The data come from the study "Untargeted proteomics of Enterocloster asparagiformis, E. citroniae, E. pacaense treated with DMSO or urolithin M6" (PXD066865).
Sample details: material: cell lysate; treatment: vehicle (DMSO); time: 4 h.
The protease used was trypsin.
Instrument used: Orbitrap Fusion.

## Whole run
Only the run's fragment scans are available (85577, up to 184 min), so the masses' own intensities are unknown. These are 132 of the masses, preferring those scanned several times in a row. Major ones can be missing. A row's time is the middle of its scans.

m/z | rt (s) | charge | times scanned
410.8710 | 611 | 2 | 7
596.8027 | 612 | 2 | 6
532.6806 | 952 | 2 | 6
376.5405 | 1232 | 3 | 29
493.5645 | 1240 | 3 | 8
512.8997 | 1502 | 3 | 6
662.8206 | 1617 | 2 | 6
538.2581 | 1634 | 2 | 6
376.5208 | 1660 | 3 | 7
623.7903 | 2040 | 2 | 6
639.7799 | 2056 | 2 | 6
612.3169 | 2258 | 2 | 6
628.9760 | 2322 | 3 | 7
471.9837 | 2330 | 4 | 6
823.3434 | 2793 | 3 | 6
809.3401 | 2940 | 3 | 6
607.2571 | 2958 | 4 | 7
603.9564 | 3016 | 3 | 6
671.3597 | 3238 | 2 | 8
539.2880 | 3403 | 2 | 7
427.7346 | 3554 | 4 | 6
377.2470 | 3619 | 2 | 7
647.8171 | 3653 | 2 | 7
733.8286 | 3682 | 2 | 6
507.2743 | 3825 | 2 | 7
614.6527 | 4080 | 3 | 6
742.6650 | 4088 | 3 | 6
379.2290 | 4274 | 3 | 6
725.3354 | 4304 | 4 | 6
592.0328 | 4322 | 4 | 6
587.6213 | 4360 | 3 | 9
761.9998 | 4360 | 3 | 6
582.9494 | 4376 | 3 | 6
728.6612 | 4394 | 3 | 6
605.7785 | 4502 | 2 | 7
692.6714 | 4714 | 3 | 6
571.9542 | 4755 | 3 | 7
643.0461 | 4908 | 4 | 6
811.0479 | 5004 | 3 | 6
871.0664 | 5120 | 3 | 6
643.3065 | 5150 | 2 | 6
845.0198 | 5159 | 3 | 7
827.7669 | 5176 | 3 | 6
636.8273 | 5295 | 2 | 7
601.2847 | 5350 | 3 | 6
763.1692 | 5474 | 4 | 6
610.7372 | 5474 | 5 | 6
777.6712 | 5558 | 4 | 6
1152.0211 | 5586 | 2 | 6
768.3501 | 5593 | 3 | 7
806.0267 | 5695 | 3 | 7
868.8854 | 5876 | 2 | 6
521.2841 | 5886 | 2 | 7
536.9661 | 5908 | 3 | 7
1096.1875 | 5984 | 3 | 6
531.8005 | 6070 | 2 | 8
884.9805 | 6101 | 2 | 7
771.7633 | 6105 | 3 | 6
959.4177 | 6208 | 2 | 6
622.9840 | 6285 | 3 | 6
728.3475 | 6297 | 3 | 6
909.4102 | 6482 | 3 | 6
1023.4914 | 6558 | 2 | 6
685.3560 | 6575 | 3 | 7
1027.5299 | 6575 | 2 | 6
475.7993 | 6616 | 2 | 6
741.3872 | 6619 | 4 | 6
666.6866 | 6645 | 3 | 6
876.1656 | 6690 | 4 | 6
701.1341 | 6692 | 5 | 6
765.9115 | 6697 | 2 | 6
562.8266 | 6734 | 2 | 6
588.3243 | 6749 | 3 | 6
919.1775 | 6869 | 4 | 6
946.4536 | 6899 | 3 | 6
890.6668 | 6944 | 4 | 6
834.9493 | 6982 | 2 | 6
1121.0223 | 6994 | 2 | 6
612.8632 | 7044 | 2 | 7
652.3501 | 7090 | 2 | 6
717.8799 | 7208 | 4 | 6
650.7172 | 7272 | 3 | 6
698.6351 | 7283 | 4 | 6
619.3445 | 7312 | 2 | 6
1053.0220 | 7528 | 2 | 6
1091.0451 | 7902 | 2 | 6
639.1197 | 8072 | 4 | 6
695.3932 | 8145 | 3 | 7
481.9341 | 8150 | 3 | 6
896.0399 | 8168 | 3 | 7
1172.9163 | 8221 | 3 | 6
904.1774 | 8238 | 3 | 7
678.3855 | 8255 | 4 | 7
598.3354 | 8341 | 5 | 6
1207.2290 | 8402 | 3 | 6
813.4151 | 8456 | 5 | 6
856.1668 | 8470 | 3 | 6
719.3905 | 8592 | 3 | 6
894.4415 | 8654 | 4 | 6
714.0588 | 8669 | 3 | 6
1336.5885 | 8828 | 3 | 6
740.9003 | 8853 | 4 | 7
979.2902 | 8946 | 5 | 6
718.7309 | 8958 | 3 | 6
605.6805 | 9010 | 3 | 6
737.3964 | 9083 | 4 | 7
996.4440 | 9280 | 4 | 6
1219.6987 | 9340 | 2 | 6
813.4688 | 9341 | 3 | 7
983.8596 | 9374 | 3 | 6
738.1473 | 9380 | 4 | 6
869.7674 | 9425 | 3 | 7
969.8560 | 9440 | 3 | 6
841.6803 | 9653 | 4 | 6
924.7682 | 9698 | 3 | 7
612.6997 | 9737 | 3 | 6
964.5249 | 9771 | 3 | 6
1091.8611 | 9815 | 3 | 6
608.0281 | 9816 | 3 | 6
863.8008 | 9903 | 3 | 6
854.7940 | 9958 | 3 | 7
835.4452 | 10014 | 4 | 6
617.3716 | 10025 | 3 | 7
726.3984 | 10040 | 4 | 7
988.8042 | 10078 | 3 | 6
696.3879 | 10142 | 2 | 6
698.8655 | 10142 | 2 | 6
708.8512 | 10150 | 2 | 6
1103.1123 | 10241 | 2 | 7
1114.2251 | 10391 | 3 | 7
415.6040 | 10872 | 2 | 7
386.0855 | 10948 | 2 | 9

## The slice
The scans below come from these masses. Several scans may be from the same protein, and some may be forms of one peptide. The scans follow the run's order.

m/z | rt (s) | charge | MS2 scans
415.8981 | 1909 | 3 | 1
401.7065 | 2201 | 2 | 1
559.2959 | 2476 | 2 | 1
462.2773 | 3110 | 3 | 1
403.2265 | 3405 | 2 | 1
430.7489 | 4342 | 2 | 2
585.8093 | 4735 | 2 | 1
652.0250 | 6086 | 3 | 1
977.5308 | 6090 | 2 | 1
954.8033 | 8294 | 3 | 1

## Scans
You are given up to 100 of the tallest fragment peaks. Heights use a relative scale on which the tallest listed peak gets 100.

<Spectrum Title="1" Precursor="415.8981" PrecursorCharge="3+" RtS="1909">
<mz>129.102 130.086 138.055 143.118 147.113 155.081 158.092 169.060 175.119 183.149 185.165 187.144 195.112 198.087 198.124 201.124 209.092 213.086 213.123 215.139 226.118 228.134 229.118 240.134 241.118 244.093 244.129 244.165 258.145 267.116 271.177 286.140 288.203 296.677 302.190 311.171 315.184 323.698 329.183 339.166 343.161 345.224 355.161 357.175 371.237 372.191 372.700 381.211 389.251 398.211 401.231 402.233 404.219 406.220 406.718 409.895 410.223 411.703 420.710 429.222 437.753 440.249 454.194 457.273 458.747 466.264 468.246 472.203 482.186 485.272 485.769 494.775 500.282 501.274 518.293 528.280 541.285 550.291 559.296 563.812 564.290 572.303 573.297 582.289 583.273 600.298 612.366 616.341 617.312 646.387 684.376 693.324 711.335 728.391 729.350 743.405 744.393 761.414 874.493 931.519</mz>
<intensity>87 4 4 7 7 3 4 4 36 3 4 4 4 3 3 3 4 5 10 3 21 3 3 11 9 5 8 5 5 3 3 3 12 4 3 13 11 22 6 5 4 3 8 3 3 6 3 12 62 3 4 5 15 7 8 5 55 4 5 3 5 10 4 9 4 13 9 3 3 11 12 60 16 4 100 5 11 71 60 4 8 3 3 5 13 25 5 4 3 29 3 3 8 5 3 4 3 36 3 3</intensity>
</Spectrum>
Marked peaks:
175.119  y1 +R
288.203  y2 +L
389.251  y3 +T
518.293  y4 +E
646.387  y5 +K
323.698  y5^2
761.414  y6 +D
381.211  y6^2
874.493  y7 +I
437.753  y7^2
931.519  y8 +G
466.264  y8^2
494.775  y9^2 +G
559.296  y10^2 +E
258.145  b2 +KE
372.191  b4 +GG
485.272  b5 +I
600.298  b6 +D
728.391  b7 +K
429.222  b8^2 +E
158.092  y1-NH3
271.177  y2-NH3
371.237  y3-H2O
500.282  y4-H2O
315.184  y5-NH3^2
743.405  y6-H2O
744.393  y6-NH3
372.700  y6-NH3^2
485.769  y9-H2O^2
550.291  y10-H2O^2
240.134  b2-H2O
241.118  b2-NH3
355.161  b4-NH3
468.246  b5-NH3
582.289  b6-H2O
583.273  b6-NH3
420.710  b8-NH3^2
457.273  a5
572.303  a6
409.895  parent-H2O^3
410.223  parent-NH3^3
187.144  int TL-CO
201.124  int ID-CO
215.139  int TL
228.134  int GGI
229.118  int ID
244.093  int EGG
244.129  int DK
286.140  int GID
343.161  int GGID
357.175  int EGGI
ID: KEGGIDKETLR
ID confidence: almost certain, 99%
From: Leucine--tRNA ligase (leuS, A0ABV2FTY5, Enterocloster citroniae)

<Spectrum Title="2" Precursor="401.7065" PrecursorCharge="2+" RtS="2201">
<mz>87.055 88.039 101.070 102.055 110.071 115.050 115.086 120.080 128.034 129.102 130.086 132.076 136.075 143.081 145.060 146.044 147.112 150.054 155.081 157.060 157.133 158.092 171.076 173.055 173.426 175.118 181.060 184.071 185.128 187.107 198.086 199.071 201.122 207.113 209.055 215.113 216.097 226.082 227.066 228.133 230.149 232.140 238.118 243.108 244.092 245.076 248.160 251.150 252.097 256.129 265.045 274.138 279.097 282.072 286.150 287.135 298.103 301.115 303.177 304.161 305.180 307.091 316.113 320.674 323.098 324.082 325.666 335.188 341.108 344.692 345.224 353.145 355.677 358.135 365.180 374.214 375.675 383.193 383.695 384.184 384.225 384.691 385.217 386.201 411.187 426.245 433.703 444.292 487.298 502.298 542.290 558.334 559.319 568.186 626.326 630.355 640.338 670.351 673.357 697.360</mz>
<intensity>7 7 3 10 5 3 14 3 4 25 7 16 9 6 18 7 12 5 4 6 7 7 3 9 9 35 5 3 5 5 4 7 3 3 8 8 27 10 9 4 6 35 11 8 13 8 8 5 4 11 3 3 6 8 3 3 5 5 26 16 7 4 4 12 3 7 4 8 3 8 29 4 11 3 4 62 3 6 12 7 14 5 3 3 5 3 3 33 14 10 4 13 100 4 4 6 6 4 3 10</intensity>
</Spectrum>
Marked peaks:
175.118  y1 +R
232.140  y2 +G
303.177  y3 +A
374.214  y4 +A
487.298  y5 +L
558.334  y6 +A
673.357  y7 +D
245.076  b2 +ED
316.113  b3 +A
158.092  y1-NH3
215.113  y2-NH3
286.150  y3-NH3
227.066  b2-H2O
298.103  b3-H2O
411.187  b4-H2O
102.055  a1
88.039  imm. D
ID: EDALAAGR
ID confidence: almost certain, 99%
From: Leucine--tRNA ligase (leuS, A0ABV2FTY5, Enterocloster citroniae)
Likely co-fragmented peptide: NQDVIGR/2 at m/z 401.21, with b2 243.108, y3 345.224, b3 358.135, y4 444.292, y5 559.319

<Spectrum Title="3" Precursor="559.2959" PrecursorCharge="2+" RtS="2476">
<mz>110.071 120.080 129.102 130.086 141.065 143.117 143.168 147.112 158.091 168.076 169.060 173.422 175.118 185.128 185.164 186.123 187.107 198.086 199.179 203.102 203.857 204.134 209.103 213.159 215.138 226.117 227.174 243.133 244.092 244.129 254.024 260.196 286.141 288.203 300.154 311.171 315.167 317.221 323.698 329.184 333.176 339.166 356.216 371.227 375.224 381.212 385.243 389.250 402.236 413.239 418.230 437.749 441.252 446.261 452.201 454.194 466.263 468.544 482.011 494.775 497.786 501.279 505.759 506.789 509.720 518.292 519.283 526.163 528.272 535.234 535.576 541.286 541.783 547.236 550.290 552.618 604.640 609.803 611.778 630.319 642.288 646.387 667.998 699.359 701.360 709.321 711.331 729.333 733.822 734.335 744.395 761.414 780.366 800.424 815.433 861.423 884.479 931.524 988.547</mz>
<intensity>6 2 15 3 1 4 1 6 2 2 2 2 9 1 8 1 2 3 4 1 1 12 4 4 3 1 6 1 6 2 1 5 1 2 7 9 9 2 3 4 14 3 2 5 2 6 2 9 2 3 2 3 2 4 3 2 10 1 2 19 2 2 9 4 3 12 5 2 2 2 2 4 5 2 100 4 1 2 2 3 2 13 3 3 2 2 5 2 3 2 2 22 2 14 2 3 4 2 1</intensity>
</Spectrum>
Relative to scan 1, the neutral mass is about 128.10 Da lighter. Recurring here: scan 1's y5, y5^2, y6, y6^2, y7^2, y8, y8^2 and y9^2. Shifted by that mass: scan 1's b4 to 244.092 (b3 here).
Marked peaks:
175.118  y1 +R
288.203  y2 +L
389.250  y3 +T
518.292  y4 +E
646.387  y5 +K
323.698  y5^2
761.414  y6 +D
381.212  y6^2
437.749  y7^2 +I
931.524  y8 +G
466.263  y8^2
988.547  y9 +G
494.775  y9^2
244.092  b3 +EGG
729.333  b7
158.091  y1-NH3
744.395  y6-NH3
169.060  b2-H2O
339.166  b4-H2O
454.194  b5-H2O
711.331  b7-H2O
550.290  parent-H2O^2
215.138  int TL
244.129  int DK
286.141  int GID
ID: EGGIDKETLR
ID confidence: almost certain, 99%
From: Leucine--tRNA ligase (leuS, A0ABV2FTY5, Enterocloster citroniae)

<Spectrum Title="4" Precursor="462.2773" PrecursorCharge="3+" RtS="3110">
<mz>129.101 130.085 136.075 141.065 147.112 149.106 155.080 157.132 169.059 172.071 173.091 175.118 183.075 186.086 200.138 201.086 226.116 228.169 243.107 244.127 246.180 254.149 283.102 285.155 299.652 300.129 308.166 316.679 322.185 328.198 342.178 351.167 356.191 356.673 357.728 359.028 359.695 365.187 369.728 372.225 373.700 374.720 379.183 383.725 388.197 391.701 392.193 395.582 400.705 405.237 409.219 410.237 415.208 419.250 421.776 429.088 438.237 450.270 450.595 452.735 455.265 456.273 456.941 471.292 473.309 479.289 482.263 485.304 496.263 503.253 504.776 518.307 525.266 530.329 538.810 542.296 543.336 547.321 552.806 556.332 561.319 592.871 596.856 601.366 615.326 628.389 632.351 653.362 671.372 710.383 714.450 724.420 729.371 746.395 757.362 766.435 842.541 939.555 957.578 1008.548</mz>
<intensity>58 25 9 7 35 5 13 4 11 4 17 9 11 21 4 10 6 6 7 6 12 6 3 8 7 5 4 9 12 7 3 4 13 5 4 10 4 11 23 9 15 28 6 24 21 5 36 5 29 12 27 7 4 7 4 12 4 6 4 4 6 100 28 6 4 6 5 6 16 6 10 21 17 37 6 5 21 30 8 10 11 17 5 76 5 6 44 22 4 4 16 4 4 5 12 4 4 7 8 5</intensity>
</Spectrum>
Marked peaks:
147.112  y1 +K
246.180  y2 +V
473.309  y4 +NI
530.329  y5 +G
601.366  y6 +A
714.450  y7 +L
357.728  y7^2
842.541  y8 +K
421.776  y8^2
957.578  y9 +D
479.289  y9^2
543.336  y10^2 +K
592.871  y11^2 +V
395.582  y11^3
628.389  y12^2 +A
201.086  b2 +EA
671.372  b6
129.101  y1-H2O
130.085  y1-NH3
228.169  y2-H2O
939.555  y9-H2O
183.075  b2-H2O
410.237  b4-H2O
525.266  b5-H2O
653.362  b6-H2O
383.725  b7-H2O^2
1008.548  b10-H2O
504.776  b10-H2O^2
561.319  b11-H2O^2
173.091  a2
456.273  parent-H2O^3
172.071  int GN
243.107  int AGN
244.127  int KD
285.155  int GNI
356.191  int LAGN
372.225  int KDK
471.292  int VKDK
485.304  int KDKL
ID: EAVKDKLAGNIVK
ID confidence: almost certain, 99%
From: Leucine--tRNA ligase (leuS, A0ABV2FTY5, Enterocloster citroniae)

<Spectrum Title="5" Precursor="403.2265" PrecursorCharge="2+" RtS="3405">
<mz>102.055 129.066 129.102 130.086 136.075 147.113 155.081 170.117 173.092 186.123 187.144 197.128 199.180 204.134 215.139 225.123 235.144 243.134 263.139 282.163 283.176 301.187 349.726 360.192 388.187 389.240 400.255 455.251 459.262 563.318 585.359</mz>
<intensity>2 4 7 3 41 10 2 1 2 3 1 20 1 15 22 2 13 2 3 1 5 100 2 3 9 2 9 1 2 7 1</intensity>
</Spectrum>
Marked peaks:
147.113  y1 +K
204.134  y2 +G
301.187  y3 +P
400.255  y4 +V
563.318  y5 +Y
282.163  y5^2
243.134  b2 +EI
129.102  y1-H2O
130.086  y1-NH3
186.123  y2-H2O
283.176  y3-H2O
225.123  b2-H2O
388.187  b3-H2O
102.055  a1
215.139  a2
155.081  int PG
197.128  int VP
235.144  int YV-CO
263.139  int YV
360.192  int YVP
136.075  imm. Y
ID: EIYVPGK
ID confidence: almost certain, 99%
From: Leucine--tRNA ligase (leuS, A0ABV2FTY5, Enterocloster citroniae)

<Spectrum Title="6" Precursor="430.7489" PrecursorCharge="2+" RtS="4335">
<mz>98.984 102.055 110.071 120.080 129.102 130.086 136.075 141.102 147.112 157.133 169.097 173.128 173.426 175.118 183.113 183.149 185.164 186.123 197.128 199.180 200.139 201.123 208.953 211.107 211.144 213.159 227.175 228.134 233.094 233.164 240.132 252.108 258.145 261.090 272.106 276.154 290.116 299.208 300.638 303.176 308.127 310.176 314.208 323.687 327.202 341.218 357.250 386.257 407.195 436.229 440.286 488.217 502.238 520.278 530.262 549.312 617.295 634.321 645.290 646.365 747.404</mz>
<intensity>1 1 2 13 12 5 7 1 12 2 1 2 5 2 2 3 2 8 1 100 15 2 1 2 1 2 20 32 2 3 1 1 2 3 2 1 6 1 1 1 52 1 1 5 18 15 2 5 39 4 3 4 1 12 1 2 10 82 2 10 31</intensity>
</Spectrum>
Marked peaks:
147.112  y1 +K
308.127  y2 +C[+58.0055]
407.195  y3 +V
520.278  y4 +I
634.321  y5 +N
747.404  y6 +I
227.175  b2 +II
341.218  b3 +N
129.102  y1-H2O
130.086  y1-NH3
290.116  y2-H2O
617.295  y5-NH3
199.180  a2
185.164  int IV-CO
200.139  int IN-CO
213.159  int IV
228.134  int IN
233.094  int VC[+58.0055]-CO
261.090  int VC[+58.0055]
327.202  int NIV
440.286  int INIV
488.217  int NIVC[+58.0055]
ID: IINIVC[+58.0055]K
ID confidence: highly likely, 90%
From: Leucine--tRNA ligase (leuS, A0ABV2FTY5, Enterocloster citroniae)

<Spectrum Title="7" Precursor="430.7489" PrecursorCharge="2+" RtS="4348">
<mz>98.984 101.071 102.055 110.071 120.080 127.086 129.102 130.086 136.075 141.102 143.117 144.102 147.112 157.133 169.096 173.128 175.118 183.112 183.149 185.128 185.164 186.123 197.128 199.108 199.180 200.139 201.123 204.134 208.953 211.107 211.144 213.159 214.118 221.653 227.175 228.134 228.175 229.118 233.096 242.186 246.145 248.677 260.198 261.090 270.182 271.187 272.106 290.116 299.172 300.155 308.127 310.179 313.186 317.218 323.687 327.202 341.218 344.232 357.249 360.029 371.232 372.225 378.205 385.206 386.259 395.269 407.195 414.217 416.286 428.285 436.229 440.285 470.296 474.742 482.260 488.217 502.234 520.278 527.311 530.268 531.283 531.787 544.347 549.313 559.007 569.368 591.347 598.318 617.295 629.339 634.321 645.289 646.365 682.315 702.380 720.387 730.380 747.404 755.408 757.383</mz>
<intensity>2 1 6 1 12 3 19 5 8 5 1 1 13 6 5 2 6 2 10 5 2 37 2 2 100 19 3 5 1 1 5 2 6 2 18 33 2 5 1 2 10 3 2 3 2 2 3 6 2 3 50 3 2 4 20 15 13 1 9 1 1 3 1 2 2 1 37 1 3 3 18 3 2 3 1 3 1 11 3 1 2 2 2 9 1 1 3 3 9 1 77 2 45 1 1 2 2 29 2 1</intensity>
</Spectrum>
Same precursor as scan 6 and at about the same time. Shared peaks include scan 6's b2, b3, y1, y2, y3, y4, y5 and y6.
Marked peaks:
147.112  y1 +K
308.127  y2 +C[+58.0055]
407.195  y3 +V
520.278  y4 +I
634.321  y5 +N
747.404  y6 +I
227.175  b2 +II
341.218  b3 +N
129.102  y1-H2O
130.086  y1-NH3
290.116  y2-H2O
617.295  y5-NH3
730.380  y6-NH3
199.180  a2
185.164  int IV-CO
200.139  int IN-CO
213.159  int IV
228.134  int IN
233.096  int VC[+58.0055]-CO
261.090  int VC[+58.0055]
327.202  int NIV
440.285  int INIV
488.217  int NIVC[+58.0055]
ID: IINIVC[+58.0055]K
ID confidence: highly likely, 90%
From: Leucine--tRNA ligase (leuS, A0ABV2FTY5, Enterocloster citroniae)

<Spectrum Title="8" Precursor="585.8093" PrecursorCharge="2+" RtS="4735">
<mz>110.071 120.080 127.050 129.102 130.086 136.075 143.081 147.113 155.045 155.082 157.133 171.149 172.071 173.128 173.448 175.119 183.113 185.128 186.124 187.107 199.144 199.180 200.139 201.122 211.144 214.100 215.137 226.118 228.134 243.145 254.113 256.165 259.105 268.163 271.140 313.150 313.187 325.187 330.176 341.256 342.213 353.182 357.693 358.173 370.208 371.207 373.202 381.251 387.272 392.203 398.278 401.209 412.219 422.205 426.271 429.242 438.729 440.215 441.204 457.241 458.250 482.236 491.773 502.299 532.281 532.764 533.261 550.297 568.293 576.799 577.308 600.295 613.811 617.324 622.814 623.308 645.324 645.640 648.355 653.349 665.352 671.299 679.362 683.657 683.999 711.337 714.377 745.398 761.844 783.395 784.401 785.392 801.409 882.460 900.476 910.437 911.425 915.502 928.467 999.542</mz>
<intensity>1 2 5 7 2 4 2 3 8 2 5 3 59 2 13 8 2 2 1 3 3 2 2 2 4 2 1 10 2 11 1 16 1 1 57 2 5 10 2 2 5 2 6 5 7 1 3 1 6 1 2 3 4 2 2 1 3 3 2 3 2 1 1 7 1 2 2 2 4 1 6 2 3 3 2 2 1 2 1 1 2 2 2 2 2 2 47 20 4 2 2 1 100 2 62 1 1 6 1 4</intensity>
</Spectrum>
Marked peaks:
175.119  y1 +R
387.272  y3 +LV
502.299  y4 +D
617.324  y5 +D
714.377  y6 +P
357.693  y6^2
801.409  y7 +S
401.209  y7^2
900.476  y8 +V
999.542  y9 +V
172.071  b2 +GN
271.140  b3 +V
370.208  b4 +V
457.241  b5 +S
600.295  y5-NH3
783.395  y7-H2O
392.203  y7-H2O^2
882.460  y8-H2O
155.045  b2-NH3
254.113  b3-NH3
353.182  b4-NH3
440.215  b5-NH3
243.145  a3
342.213  a4
429.242  a5
576.799  parent-H2O^2
171.149  int VV-CO
187.107  int VS
199.144  int VV
313.187  int NVV
ID: GNVVSPDDLVR
ID confidence: almost certain, 99%
From: Leucine--tRNA ligase (leuS, A0ABV2FTY5, Enterocloster citroniae)

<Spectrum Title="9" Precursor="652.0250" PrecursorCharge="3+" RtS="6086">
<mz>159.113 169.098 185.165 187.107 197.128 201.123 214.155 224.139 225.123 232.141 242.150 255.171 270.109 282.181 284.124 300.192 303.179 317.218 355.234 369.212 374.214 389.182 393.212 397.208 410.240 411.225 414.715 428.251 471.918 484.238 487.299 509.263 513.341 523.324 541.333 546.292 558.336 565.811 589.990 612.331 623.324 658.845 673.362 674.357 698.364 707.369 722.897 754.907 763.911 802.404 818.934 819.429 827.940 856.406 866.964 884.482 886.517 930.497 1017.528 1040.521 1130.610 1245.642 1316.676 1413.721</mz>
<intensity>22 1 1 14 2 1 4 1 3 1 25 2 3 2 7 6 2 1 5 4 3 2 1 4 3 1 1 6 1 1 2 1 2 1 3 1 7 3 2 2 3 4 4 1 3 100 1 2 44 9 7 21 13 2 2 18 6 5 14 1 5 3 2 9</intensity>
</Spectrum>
Against scan 2, the neutral mass is about 1151.65 Da heavier. The peaks in common include scan 2's y2, y3, y4, y5, y6 and y7.
Marked peaks:
232.141  y2 +GR
303.179  y3 +A
374.214  y4 +A
487.299  y5 +L
558.336  y6 +A
673.362  y7 +D
802.404  y8 +E
930.497  y9 +K
1017.528  y10 +S
1130.610  y11 +I
565.811  y11^2
1245.642  y12 +D
623.324  y12^2
1316.676  y13 +A
658.845  y13^2
1413.721  y14 +P
707.369  y14^2
763.911  y15^2 +L
827.940  y16^2 +Q
884.482  y17^2 +I
589.990  y17^3
187.107  b2 +SV
300.192  b3 +I
428.251  b4 +Q
541.333  b5 +L
698.364  y14-H2O^2
754.907  y15-H2O^2
818.934  y16-H2O^2
819.429  y16-NH3^2
169.098  b2-H2O
282.181  b3-H2O
410.240  b4-H2O
411.225  b4-NH3
523.324  b5-H2O
159.113  a2
513.341  a5
201.123  int IS
214.155  int IQ-CO
242.150  int IQ
284.124  int PAD
355.234  int IQL
397.208  int LPAD
484.238  int PADIS
612.331  int PADISK
ID: SVIQLPADISKEDALAAGR
ID confidence: almost certain, 99%
From: Leucine--tRNA ligase (leuS, A0ABV2FTY5, Enterocloster citroniae)

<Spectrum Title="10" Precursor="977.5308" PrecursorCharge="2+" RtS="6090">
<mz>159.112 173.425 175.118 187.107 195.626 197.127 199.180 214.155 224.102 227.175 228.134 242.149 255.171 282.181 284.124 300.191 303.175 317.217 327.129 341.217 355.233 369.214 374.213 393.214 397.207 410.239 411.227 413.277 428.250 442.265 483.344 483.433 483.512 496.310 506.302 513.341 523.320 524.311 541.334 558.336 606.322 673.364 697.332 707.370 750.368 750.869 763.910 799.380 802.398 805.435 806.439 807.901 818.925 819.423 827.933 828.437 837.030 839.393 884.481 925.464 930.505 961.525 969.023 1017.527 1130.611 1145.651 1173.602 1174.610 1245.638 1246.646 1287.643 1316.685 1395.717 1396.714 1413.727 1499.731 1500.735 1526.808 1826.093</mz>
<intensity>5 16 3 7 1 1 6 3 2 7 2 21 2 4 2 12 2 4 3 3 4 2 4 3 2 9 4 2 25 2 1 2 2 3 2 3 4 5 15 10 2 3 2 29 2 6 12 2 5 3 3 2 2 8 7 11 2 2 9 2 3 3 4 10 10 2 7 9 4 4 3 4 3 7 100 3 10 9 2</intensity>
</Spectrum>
Same neutral mass as scan 9, in a different charge state and at about the same time. Recurring here: that scan's y11, y12, y13, y14, y14^2, y15^2, y16^2 and y17^2.
Marked peaks:
175.118  y1 +R
303.175  y3 +AG
374.213  y4 +A
558.336  y6 +AL
673.364  y7 +D
802.398  y8 +E
930.505  y9 +K
1017.527  y10 +S
1130.611  y11 +I
1245.638  y12 +D
1316.685  y13 +A
1413.727  y14 +P
707.370  y14^2
1526.808  y15 +L
763.910  y15^2
827.933  y16^2 +Q
884.481  y17^2 +I
187.107  b2 +SV
300.191  b3 +I
428.250  b4 +Q
541.334  b5 +L
1396.714  b13
1395.717  y14-H2O
818.925  y16-H2O^2
819.423  y16-NH3^2
282.181  b3-H2O
410.239  b4-H2O
411.227  b4-NH3
523.320  b5-H2O
524.311  b5-NH3
806.439  b8-H2O
159.112  a2
513.341  a5
969.023  parent-NH3^2
214.155  int IQ-CO
242.149  int IQ
284.124  int PAD
341.217  int VIQ
355.233  int IQL
397.207  int LPAD
828.437  y16^2 M+1
1246.646  y12 M+1
ID: SVIQLPADISKEDALAAGR
ID confidence: almost certain, 99%
From: Leucine--tRNA ligase (leuS, A0ABV2FTY5, Enterocloster citroniae)

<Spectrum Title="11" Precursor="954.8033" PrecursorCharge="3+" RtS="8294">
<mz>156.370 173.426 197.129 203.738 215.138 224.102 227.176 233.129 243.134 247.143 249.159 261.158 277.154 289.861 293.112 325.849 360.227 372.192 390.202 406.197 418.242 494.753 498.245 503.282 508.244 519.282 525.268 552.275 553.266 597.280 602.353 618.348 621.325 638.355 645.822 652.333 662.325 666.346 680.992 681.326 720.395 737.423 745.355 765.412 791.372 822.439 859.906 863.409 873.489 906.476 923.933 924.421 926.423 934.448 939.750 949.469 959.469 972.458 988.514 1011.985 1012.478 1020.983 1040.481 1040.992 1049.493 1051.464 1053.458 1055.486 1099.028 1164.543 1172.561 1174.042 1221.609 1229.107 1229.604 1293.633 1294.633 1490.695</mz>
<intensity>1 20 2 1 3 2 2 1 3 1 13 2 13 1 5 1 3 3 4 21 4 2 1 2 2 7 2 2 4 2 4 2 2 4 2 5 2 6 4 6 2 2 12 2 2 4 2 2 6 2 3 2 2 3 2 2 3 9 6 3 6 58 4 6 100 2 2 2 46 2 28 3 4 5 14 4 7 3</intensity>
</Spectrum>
Marked peaks:
418.242  y4
873.489  y8
988.514  y9 +D
552.275  y10^2 +D
745.355  y13^2 +AEW
923.933  y16^2 +ELD
972.458  y17^2 +P
1020.983  y18^2 +P
1049.493  y19^2 +G
1099.028  y20^2 +V
1172.561  y21^2 +F
1229.107  y22^2 +L
1293.633  y23^2 +E
277.154  b2 +LY
406.197  b3 +E
519.282  b4 +L
666.346  b5 +F
765.412  b6 +V
822.439  b7 +G
1011.985  y18-H2O^2
1012.478  y18-NH3^2
1040.481  y19-H2O^2
249.159  a2
638.355  a5
737.423  a6
215.138  int EL-CO
243.134  int EL
247.143  int FV
261.158  int LF
293.112  int YE
360.227  int LFV
372.192  int ELF-H2O
390.202  int ELF
553.266  int YELF
1229.604  y22^2 M+1
ID: LYELFVGPPELDAEWDDRGIEGVSR
ID confidence: almost certain, 99%
From: Leucine--tRNA ligase (leuS, A0ABV2FTY5, Enterocloster citroniae)

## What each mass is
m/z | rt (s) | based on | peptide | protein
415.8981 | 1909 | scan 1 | KEGGIDKETLR | leuS
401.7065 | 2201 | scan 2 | EDALAAGR | leuS
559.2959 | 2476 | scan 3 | EGGIDKETLR | leuS
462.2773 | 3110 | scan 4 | EAVKDKLAGNIVK | leuS
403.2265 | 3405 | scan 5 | EIYVPGK | leuS
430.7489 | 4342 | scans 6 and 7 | IINIVC[+58.0055]K | leuS
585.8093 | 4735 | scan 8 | GNVVSPDDLVR | leuS
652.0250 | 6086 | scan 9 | SVIQLPADISKEDALAAGR | leuS
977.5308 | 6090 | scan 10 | SVIQLPADISKEDALAAGR | leuS
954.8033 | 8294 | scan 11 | LYELFVGPPELDAEWDDRGIEGVSR | leuS

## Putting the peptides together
- Scans 1, 2, 3, 4, 5, 6, 7, 8, 9, 10 and 11: 9 peptides of Leucine--tRNA ligase (leuS, A0ABV2FTY5, Enterocloster citroniae). These scans cover residues 586-596, 605-629, 692-702 and 759-804 of its 804 residues.